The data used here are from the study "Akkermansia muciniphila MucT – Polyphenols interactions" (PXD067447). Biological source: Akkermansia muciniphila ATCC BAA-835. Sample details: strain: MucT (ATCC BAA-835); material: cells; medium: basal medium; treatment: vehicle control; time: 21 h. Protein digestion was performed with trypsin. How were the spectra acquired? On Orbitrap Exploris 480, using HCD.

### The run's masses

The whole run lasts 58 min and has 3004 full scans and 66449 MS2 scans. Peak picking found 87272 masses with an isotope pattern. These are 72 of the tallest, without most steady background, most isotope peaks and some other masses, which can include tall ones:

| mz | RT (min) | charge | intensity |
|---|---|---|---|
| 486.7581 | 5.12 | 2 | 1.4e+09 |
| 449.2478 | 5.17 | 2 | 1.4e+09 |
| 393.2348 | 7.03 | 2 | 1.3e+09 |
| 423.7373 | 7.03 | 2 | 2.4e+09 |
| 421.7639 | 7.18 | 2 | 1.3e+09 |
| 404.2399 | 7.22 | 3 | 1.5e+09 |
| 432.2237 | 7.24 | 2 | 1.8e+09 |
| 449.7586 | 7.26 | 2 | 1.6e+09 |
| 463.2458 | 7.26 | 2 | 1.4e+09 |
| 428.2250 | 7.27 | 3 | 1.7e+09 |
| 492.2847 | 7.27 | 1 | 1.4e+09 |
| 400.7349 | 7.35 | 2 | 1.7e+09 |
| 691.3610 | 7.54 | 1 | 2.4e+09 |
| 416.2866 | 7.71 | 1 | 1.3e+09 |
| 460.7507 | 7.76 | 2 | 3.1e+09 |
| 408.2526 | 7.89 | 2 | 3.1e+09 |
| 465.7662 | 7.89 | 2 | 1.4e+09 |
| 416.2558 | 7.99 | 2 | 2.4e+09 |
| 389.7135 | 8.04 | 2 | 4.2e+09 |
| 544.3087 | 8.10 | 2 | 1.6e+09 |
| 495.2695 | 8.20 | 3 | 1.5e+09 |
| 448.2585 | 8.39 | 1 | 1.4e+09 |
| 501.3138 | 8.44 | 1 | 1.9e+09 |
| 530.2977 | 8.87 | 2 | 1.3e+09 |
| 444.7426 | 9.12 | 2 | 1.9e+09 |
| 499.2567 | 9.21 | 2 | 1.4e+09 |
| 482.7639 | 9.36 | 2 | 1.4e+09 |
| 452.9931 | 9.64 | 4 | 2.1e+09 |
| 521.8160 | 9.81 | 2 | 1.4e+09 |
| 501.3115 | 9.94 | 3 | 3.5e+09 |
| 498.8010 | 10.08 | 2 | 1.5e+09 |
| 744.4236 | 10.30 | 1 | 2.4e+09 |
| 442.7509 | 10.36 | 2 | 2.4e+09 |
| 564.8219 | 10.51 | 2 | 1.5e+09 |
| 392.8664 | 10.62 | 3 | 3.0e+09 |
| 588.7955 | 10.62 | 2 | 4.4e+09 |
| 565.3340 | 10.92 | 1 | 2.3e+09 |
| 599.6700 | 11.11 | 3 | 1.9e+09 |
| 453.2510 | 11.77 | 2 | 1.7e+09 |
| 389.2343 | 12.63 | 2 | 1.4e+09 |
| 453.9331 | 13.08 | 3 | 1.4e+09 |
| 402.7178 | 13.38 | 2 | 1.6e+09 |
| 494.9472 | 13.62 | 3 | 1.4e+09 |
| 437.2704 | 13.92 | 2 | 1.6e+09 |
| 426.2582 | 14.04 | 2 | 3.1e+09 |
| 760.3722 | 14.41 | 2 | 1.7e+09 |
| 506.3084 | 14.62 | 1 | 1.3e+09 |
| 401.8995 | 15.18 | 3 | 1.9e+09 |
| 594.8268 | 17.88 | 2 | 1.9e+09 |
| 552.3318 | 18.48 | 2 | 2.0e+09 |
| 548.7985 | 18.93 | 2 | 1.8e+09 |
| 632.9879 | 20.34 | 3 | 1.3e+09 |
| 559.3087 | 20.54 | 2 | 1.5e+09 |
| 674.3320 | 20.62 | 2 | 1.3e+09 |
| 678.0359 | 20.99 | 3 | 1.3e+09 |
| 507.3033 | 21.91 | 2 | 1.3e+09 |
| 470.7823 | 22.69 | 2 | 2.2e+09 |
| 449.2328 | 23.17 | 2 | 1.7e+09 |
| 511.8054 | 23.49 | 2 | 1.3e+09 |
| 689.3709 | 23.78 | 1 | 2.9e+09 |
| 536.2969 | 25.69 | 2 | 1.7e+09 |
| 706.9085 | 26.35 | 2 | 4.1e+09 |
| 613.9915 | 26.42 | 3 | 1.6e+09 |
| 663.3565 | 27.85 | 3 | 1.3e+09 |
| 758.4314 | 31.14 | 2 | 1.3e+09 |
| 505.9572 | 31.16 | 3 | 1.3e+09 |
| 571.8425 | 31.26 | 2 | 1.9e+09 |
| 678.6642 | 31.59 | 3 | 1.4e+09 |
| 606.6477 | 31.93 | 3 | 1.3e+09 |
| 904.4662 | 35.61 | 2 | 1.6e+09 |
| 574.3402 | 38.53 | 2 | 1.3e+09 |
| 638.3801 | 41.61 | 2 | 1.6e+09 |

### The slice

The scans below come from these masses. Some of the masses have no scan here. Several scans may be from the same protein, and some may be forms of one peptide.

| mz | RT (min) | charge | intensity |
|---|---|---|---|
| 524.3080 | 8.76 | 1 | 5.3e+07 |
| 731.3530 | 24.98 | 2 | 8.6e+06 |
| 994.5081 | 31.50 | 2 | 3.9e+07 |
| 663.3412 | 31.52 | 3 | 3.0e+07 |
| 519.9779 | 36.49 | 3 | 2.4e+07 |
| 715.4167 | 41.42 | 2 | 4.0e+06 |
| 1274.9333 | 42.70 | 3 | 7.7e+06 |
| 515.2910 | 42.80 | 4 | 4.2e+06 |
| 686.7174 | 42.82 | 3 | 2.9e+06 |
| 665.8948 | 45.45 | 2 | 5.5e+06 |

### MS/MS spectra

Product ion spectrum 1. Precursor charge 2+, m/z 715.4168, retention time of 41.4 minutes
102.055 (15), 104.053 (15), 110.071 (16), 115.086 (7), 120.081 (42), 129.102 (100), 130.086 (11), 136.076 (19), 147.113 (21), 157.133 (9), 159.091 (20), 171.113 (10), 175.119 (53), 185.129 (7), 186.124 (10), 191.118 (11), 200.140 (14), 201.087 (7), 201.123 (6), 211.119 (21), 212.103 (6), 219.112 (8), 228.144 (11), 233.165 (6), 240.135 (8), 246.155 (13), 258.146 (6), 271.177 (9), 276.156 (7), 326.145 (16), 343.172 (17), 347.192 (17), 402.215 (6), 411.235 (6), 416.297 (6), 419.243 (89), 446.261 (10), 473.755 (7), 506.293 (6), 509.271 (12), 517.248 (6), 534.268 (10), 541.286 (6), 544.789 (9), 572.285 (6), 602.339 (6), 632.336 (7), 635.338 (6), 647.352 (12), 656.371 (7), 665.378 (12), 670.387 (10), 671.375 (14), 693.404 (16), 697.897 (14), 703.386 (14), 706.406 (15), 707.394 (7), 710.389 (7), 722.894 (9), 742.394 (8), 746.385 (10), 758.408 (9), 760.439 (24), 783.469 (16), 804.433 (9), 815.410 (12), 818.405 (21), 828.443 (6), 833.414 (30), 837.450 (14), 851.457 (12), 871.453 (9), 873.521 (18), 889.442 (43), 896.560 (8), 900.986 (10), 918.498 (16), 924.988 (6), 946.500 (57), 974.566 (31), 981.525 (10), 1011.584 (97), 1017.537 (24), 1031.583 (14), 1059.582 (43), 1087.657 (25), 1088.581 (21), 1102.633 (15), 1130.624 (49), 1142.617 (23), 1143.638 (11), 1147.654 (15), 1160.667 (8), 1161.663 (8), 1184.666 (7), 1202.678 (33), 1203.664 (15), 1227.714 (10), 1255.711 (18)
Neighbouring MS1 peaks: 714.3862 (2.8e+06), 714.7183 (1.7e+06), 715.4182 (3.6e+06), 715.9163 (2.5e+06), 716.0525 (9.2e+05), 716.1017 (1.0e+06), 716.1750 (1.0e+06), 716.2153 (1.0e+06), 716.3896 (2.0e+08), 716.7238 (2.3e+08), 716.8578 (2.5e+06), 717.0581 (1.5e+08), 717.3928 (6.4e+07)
Fragment annotation:
y1 175.119
y3 419.243
y4 534.268
y5 647.352
y6 760.439
y7 873.521
y8 974.566
y9 1087.657
y10 1202.678
b2 228.144
b3 343.172
b6 670.387
b7 783.469
b8 896.560
b9 1011.584
b9^2+ 506.293
b10 1142.617
b11 1255.711
y2-NH3 271.177
y3-NH3 402.215
y4-NH3 517.248
y10-H2O 1184.666
y11-NH3^2+ 671.375
b2-NH3 211.119
b3-NH3 326.145
a11 1227.714
precursor-H2O^2+ 706.406
Imm-M 104.053
Possible identities:
* ARDITILIDMIR 99%
From: Multifunctional fusion protein (murB, B2UPW2)
Likely also present: LAERFESLLAKADAWVAEK, charge 3, m/z 716.39; its peaks: y1 147.113, b2 185.129, y2 276.156, y3 347.192, y4 446.261, y5 632.336, b6 746.385, y7 818.405, b7 833.414, y8 889.442, b8 946.500, y9 1017.537, b9 1059.582, b10 1130.624

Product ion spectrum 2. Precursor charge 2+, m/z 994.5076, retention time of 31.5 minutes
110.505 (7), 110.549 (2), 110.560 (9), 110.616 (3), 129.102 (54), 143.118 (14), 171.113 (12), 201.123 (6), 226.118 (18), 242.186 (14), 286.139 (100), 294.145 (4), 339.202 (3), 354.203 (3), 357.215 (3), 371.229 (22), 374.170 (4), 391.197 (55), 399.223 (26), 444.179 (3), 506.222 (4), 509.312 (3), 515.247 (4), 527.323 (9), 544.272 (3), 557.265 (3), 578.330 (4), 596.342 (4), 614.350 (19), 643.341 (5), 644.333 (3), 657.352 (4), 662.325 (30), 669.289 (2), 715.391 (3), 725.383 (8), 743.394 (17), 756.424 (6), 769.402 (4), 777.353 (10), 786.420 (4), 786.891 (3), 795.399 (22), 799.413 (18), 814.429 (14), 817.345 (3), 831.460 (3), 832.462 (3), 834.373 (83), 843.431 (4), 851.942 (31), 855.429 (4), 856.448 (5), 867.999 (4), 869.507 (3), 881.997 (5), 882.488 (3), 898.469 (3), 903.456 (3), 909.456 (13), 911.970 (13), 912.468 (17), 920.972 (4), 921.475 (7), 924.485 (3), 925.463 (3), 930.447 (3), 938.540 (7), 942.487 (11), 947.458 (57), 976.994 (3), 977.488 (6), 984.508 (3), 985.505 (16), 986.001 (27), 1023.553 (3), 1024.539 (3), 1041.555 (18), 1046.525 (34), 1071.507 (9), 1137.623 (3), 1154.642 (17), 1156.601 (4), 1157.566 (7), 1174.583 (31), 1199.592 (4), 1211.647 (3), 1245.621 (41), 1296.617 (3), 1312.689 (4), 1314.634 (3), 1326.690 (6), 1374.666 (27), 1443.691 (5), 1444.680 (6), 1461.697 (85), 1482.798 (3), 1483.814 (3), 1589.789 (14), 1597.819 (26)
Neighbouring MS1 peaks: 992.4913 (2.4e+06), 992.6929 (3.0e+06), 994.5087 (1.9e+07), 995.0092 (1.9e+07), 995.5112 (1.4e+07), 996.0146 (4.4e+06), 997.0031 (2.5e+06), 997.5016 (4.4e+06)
Fragment annotation:
y2 294.145
y3 391.197
y4 506.222
y5 662.325
y6 777.353
y7 834.373
y8 947.458
y9 1046.525
y10 1174.583
y11 1245.621
y12 1374.666
y13 1461.697
y14 1589.789
y14^2+ 795.399
y15^2+ 851.942
y16^2+ 909.456
b2 171.113
b3 286.139
b4 399.223
b5 527.323
b6 614.350
b7 743.394
b8 814.429
b9 942.487
b10 1041.555
b11 1154.642
b13 1326.690
b14 1482.798
b15 1597.819
b15^2+ 799.413
b17^2+ 911.970
y3-NH3 374.170
y7-NH3 817.345
y10-NH3 1157.566
y13-H2O 1443.691
y13-NH3 1444.680
y14-NH3^2+ 786.891
y15-NH3^2+ 843.431
b5-H2O 509.312
b6-H2O 596.342
b7-H2O 725.383
b9-H2O 924.485
b9-NH3 925.463
b10-H2O 1023.553
b10-NH3 1024.539
b11-NH3 1137.623
b17-NH3^2+ 903.456
a2 143.118
a4 371.229
precursor-H2O^2+ 985.505
precursor-NH3^2+ 986.001
int PQ 226.118
int LK 242.186
int DLK 357.215
b17^2+ M+1 912.468
b14 M+1 1483.814
Possible identities:
* GIDLKSEAQVIGDRDPQF 99%
From: Multifunctional fusion protein (murB, B2UPW2)

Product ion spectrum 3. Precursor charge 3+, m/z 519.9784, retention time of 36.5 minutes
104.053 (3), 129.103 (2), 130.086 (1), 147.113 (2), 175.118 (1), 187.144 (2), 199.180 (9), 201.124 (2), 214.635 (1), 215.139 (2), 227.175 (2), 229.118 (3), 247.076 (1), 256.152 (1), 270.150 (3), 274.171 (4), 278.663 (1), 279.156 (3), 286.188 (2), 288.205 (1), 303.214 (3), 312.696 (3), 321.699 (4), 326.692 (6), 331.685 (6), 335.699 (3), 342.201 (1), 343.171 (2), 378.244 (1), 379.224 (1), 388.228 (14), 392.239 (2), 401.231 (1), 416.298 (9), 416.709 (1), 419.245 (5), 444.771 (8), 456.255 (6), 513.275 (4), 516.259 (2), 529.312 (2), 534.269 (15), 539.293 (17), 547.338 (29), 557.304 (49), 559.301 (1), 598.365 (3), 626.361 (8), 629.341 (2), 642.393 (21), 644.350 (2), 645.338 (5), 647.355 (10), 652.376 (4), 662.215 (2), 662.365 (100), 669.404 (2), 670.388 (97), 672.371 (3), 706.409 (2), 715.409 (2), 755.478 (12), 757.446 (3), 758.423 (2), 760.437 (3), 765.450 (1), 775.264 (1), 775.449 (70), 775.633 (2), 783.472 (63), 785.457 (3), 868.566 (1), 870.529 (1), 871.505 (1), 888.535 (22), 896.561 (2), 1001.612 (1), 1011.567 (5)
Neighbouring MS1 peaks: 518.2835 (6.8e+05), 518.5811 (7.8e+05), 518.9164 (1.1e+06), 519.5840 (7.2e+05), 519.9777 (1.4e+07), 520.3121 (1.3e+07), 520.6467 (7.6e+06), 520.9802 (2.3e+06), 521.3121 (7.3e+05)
Relative to scan 1, this peptide measures about 128.09 Da heavier. Recurring here: scan 1's b3, b6, b7 and b8. Shifted by that mass: that scan's y1 to 303.214 (y2 here), y3 to 547.338 (y4 here), y4 to 662.365 (y5 here), y5 to 775.449 (y6 here), y6 to 888.535 (y7 here).
Fragment annotation:
y1 147.113
y2 303.214
y3 416.298
y4 547.338
y4^2+ 274.171
y5 662.365
y5^2+ 331.685
y6 775.449
y6^2+ 388.228
y7 888.535
y7^2+ 444.771
y8 1001.612
b3 343.171
b4 456.255
b5 557.304
b5^2+ 279.156
b6 670.388
b6^2+ 335.699
b7 783.472
b7^2+ 392.239
b8 896.561
b12^2+ 706.409
y1-H2O 129.103
y1-NH3 130.086
y2-NH3 286.188
y5-H2O 644.350
y5-NH3 645.338
y6-H2O 757.446
y6-NH3 758.423
y6-H2O^2+ 379.224
y7-H2O 870.529
y7-NH3 871.505
b5-H2O 539.293
b5-H2O^2+ 270.150
b6-H2O 652.376
b6-H2O^2+ 326.692
b7-H2O 765.450
a5 529.312
a6 642.393
a7 755.478
a8 868.566
int IT-CO 187.144
int IL-CO 199.180
int DI-CO 201.124
int IT 215.139
int IL 227.175
int DI 229.118
int DM 247.076
int LID 342.201
int MIR 401.231
int DMIR 516.259
Imm-M 104.053
Possible identities:
* ARDITILIDMIRK 99%
From: Multifunctional fusion protein (murB, B2UPW2)

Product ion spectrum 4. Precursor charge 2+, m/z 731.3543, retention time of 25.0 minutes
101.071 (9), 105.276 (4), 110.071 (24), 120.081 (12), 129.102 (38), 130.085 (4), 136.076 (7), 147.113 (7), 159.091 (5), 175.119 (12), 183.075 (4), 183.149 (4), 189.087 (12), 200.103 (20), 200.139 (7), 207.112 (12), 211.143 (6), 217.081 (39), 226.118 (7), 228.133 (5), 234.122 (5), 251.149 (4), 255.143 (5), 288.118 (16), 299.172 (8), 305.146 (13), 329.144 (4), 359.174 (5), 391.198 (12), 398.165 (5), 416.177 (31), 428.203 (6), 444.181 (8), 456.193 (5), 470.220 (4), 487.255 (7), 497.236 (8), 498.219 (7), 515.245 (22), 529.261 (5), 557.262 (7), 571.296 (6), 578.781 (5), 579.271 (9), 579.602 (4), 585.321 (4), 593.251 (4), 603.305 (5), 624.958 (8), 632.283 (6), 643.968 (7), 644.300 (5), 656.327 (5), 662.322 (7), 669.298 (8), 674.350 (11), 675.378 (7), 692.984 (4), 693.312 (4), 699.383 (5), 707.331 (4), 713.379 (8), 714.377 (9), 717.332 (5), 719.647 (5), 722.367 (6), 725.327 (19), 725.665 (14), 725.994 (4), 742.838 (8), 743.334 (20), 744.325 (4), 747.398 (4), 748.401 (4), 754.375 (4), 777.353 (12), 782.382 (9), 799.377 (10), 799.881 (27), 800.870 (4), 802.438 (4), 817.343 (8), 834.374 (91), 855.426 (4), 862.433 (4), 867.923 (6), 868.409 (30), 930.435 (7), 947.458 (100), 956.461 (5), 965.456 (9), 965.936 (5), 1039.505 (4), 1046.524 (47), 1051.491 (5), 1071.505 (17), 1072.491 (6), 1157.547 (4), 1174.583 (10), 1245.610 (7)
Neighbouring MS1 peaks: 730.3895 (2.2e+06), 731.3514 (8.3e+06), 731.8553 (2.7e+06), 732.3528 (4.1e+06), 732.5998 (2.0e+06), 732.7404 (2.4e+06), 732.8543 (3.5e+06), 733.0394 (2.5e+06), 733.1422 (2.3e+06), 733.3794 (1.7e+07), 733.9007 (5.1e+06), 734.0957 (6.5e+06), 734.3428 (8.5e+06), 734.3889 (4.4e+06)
Against scan 2, the neutral mass is about 526.31 Da lighter. Shared peaks include that scan's y3, y5, y6, y7, y8, y9, y10 and y11. Shifted by that mass: that scan's b7 to 217.081 (b2 here), b8 to 288.118 (b3 here), b9 to 416.177 (b4 here), b10 to 515.245 (b5 here), b15 to 1071.505 (b10 here).
Fragment annotation:
y3 391.198
y5 662.322
y6 777.353
y7 834.374
y8 947.458
y9 1046.524
y10 1174.583
y11 1245.610
b2 217.081
b3 288.118
b4 416.177
b5 515.245
b10 1071.505
y7-NH3 817.343
y8-NH3 930.435
y10-NH3 1157.547
b4-H2O 398.165
b5-H2O 497.236
b5-NH3 498.219
a2 189.087
int AQ 200.103
int QV-CO 200.139
int PQ 226.118
int QV 228.133
int AQV 299.172
int EAQ 329.144
int GDRD 444.181
Imm-Q 101.071
Imm-F 120.081
Possible identities:
* SEAQVIGDRDPQF 99%
From: Multifunctional fusion protein (murB, B2UPW2)

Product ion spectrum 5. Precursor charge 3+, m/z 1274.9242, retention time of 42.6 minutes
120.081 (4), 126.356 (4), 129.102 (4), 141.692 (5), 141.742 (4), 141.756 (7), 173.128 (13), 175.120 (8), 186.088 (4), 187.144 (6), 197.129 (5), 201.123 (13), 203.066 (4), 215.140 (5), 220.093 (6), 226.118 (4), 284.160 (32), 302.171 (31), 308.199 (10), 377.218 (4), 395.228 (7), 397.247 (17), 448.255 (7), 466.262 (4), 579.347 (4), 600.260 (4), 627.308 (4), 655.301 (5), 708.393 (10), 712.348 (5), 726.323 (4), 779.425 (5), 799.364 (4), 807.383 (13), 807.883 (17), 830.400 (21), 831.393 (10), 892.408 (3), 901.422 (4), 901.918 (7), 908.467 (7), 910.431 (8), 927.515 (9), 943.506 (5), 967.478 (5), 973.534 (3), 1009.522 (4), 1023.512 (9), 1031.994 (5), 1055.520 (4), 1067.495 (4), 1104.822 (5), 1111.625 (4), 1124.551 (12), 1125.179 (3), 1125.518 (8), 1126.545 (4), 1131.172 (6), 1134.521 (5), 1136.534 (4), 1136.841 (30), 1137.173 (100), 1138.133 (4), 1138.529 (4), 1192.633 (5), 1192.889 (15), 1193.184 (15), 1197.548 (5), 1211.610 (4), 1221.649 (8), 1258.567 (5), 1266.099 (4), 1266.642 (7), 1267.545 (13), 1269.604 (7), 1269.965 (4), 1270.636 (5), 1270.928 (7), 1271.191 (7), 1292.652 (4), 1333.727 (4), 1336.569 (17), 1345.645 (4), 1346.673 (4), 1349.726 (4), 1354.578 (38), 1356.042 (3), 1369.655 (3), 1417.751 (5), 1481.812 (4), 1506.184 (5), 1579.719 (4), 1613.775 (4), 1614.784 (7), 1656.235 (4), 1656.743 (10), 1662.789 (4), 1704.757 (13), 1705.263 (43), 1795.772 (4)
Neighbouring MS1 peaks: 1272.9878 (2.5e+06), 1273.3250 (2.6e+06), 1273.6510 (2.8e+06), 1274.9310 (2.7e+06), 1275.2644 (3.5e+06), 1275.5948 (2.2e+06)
Fragment annotation:
y2 220.093
y13 1345.645
b2 215.140
b6 655.301
b12 1267.545
b13 1354.578
b14^2+ 726.323
b16^2+ 831.393
b18^2+ 910.431
y2-NH3 203.066
b2-H2O 197.129
b13-H2O 1336.569
b18-H2O^2+ 901.422
a2 187.144
a6 627.308
b18-H2O^2+ M+1 901.918
Possible identities:
* TITSDHPEEDAASPPISAIEAETDPALTAEELTEANS 85%
From: Major facilitator superfamily MFS_1 (Amuc_1064, B2UR05)

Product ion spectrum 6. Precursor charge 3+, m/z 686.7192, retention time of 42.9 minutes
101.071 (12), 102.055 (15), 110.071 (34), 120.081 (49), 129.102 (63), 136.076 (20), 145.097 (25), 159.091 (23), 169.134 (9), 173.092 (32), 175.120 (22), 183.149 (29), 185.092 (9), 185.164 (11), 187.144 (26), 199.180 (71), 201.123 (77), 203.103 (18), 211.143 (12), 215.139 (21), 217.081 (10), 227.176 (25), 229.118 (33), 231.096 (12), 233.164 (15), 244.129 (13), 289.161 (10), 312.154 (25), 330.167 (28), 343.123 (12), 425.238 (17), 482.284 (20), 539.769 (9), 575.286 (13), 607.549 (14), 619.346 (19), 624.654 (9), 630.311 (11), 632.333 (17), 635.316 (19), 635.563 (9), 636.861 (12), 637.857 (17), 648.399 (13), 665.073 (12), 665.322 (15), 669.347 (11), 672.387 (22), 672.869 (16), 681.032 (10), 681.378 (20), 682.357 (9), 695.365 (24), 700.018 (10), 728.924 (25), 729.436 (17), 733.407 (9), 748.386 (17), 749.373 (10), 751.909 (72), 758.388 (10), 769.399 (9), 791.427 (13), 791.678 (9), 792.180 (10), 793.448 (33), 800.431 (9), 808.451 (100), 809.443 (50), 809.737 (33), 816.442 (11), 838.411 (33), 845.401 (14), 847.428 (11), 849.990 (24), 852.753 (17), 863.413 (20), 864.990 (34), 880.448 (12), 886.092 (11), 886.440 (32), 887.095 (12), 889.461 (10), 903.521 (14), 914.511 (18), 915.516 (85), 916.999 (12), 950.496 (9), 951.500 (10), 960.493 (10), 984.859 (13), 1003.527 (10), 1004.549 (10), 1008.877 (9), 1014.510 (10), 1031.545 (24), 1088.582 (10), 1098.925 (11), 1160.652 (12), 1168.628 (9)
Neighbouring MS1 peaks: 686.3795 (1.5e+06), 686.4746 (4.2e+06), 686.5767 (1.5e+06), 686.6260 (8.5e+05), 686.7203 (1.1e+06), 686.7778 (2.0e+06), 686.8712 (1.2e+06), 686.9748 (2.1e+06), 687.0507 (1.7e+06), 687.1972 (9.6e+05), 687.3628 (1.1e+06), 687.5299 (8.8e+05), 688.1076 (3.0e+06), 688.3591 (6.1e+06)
Fragment annotation:
y1 175.120
y2 289.161
y10^2+ 637.857
y11^2+ 695.365
y12^2+ 751.909
y13^2+ 808.451
y14^2+ 864.990
y15^2+ 915.516
b2 229.118
b3 330.167
b3-H2O 312.154
b4-H2O 425.238
a2 201.123
Imm-E 102.055
Possible identities:
* DITILIDMIRKEAKENR 99%
From: Multifunctional fusion protein (murB, B2UPW2)

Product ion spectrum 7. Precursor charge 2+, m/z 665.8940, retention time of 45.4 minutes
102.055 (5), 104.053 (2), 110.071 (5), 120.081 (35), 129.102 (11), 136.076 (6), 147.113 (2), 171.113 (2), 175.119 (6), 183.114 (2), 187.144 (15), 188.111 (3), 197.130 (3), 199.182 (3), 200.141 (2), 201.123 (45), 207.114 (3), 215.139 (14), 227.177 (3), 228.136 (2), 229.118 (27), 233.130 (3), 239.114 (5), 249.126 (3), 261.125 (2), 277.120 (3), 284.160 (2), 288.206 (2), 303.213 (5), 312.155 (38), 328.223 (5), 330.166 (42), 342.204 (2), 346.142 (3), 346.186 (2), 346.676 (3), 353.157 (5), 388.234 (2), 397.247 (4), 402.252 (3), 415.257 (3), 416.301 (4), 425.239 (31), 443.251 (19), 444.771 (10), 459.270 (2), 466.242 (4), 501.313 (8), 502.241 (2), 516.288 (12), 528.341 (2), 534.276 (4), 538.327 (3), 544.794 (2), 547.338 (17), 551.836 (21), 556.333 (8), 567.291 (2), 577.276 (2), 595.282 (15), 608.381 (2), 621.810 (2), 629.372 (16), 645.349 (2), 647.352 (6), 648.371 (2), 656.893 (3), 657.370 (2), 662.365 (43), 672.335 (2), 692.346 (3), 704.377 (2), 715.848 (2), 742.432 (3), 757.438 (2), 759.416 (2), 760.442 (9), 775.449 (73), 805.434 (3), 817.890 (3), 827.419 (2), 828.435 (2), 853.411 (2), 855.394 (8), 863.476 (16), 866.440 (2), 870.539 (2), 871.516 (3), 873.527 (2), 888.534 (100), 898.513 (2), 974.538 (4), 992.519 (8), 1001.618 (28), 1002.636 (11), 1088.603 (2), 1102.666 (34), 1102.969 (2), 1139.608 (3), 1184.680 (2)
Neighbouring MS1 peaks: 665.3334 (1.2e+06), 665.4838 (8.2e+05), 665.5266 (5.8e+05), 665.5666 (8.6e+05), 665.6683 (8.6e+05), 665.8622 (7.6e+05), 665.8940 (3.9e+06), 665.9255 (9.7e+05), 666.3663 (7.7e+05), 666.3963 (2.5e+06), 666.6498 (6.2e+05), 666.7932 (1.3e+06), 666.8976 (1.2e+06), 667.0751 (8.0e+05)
Relative to scan 3, the neutral mass is about 227.14 Da lighter. Recurring here: that scan's y2, y3, y4, y5, y6, y7, y7^2+ and y8. Shifted by that mass: that scan's b4 to 229.118 (b2 here), b5 to 330.166 (b3 here), b6 to 443.251 (b4 here), b7 to 556.333 (b5 here).
Fragment annotation:
y1 147.113
y2 303.213
y3 416.301
y4 547.338
y5 662.365
y6 775.449
y7 888.534
y7^2+ 444.771
y8 1001.618
y8^2+ 501.313
y9 1102.666
y9^2+ 551.836
y10^2+ 608.381
b2 229.118
b3 330.166
b4 443.251
b5 556.333
b10 1184.680
y1-H2O 129.102
y6-H2O 757.438
b3-H2O 312.155
b4-H2O 425.239
b5-H2O 538.327
a2 201.123
a4 415.257
a5 528.341
precursor-H2O^2+ 656.893
int IT-CO 187.144
int IT-H2O 197.130
int IL-CO 199.182
int IT 215.139
int IL 227.177
int ITI 328.223
int LID 342.204
Imm-M 104.053
Possible identities:
* DITILIDMIRK 99%
From: Multifunctional fusion protein (murB, B2UPW2)

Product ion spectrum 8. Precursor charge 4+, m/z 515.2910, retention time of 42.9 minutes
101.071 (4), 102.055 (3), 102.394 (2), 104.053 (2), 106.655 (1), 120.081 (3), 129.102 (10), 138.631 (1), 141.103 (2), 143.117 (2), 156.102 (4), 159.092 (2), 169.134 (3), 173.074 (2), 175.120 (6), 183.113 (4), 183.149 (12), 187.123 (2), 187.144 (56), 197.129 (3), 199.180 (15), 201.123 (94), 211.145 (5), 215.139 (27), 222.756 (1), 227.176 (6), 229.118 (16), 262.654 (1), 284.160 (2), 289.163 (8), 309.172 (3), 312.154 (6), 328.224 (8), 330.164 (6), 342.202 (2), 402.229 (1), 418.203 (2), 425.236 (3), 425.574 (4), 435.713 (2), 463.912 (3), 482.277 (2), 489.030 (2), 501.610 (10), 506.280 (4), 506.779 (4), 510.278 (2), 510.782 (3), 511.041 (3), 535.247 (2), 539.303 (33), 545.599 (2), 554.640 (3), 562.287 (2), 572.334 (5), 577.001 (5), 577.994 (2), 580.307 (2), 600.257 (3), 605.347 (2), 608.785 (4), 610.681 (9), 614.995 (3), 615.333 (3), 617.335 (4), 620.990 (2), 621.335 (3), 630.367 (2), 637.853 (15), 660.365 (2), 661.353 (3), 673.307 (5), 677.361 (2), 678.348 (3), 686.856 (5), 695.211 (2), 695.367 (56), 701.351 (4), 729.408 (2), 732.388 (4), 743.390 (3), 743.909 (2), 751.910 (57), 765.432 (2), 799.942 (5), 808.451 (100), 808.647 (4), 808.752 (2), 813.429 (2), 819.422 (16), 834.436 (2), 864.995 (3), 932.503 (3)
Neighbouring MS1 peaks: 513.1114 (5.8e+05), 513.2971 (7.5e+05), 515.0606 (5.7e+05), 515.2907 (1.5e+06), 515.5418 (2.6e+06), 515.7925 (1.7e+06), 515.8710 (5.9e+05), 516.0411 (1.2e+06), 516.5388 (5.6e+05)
The same neutral mass as scan 6, at another charge and at about the same time. The peaks in common include scan 6's b3, y1, y2, y10^2+, y11^2+, y12^2+, y13^2+ and y14^2+.
Fragment annotation:
y1 175.120
y2 289.163
y3 418.203
y5 617.335
y5^2+ 309.172
y9^2+ 572.334
y10^2+ 637.853
y10^3+ 425.574
y11^2+ 695.367
y11^3+ 463.912
y12^2+ 751.910
y12^3+ 501.610
y13^2+ 808.451
y13^3+ 539.303
y14^2+ 864.995
y14^3+ 577.001
y15^3+ 610.681
b2 229.118
b3 330.164
y11-NH3^2+ 686.856
y12-NH3^2+ 743.390
y13-NH3^2+ 799.942
b3-H2O 312.154
b4-H2O 425.236
a2 201.123
precursor-H2O^4+ 510.782
int IT-CO 187.144
int IT-H2O 197.129
int IL-CO 199.180
int IT 215.139
int IL 227.176
int ITI 328.224
int LID 342.202
Imm-E 102.055
Imm-M 104.053
Possible identities:
* DITILIDMIRKEAKENR 99%
From: Multifunctional fusion protein (murB, B2UPW2)

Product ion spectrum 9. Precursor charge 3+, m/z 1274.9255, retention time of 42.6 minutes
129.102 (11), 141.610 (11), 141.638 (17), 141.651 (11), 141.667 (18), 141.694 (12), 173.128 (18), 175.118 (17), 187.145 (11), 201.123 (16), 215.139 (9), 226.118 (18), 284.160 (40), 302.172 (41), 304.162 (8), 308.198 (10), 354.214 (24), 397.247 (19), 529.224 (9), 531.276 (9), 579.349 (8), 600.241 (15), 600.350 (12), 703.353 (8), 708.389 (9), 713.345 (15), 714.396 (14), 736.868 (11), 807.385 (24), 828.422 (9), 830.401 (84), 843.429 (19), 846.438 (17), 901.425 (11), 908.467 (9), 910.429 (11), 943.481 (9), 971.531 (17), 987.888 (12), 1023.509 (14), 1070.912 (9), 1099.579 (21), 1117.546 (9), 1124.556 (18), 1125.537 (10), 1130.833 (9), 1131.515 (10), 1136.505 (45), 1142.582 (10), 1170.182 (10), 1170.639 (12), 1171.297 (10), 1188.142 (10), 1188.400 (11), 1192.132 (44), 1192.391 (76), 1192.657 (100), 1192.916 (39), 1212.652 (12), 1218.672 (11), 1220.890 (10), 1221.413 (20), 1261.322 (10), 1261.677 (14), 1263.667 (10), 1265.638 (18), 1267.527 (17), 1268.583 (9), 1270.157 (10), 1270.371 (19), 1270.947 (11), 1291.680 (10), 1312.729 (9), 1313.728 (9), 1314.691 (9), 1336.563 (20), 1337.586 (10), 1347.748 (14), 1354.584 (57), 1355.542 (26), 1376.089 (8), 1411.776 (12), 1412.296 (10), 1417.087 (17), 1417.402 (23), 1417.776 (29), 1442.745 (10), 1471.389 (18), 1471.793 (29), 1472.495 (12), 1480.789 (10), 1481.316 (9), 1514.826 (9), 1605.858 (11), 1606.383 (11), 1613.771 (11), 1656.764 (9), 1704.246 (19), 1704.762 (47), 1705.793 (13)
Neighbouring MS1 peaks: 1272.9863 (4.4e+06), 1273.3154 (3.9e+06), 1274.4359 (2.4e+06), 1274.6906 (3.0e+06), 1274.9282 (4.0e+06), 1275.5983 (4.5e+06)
The same precursor as scan 5 and at about the same time. Recurring here: that scan's b2, b12, b13 and b18^2+.
Fragment annotation:
b2 215.139
b12 1267.527
b13 1354.584
b18^2+ 910.429
b22^2+ 1131.515
b13-H2O 1336.563
b18-H2O^2+ 901.425
a2 187.145
Possible identities:
* TITSDHPEEDAASPPISAIEAETDPALTAEELTEANS 60%
* SITLPPGFFSGLSEDSGAENSDPFSSGDSGSSGMTLKR selected as M+1 10%
From: Major facilitator superfamily MFS_1 (Amuc_1064, B2UR05), if the peptide is right

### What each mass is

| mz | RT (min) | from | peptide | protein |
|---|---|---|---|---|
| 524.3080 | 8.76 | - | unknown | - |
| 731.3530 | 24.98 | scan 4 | SEAQVIGDRDPQF | murB |
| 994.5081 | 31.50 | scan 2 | GIDLKSEAQVIGDRDPQF | murB |
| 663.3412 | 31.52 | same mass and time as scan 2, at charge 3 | GIDLKSEAQVIGDRDPQF | murB |
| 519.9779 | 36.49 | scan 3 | ARDITILIDMIRK | murB |
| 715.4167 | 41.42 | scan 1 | ARDITILIDMIR | murB |
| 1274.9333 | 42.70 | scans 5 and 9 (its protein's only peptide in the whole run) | TITSDHPEEDAASPPISAIEAETDPALTAEELTEANS | Major facilitator superfamily MFS_1 (B2UR05) (rests on one peptide) |
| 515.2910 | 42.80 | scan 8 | DITILIDMIRKEAKENR | murB |
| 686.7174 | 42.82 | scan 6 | DITILIDMIRKEAKENR | murB |
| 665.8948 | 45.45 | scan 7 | DITILIDMIRK | murB |

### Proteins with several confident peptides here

- Scans 1, 2, 3, 4, 6, 7 and 8: 6 peptides of Multifunctional fusion protein (murB, B2UPW2). These scans cover residues 729-765 of its 765 residues.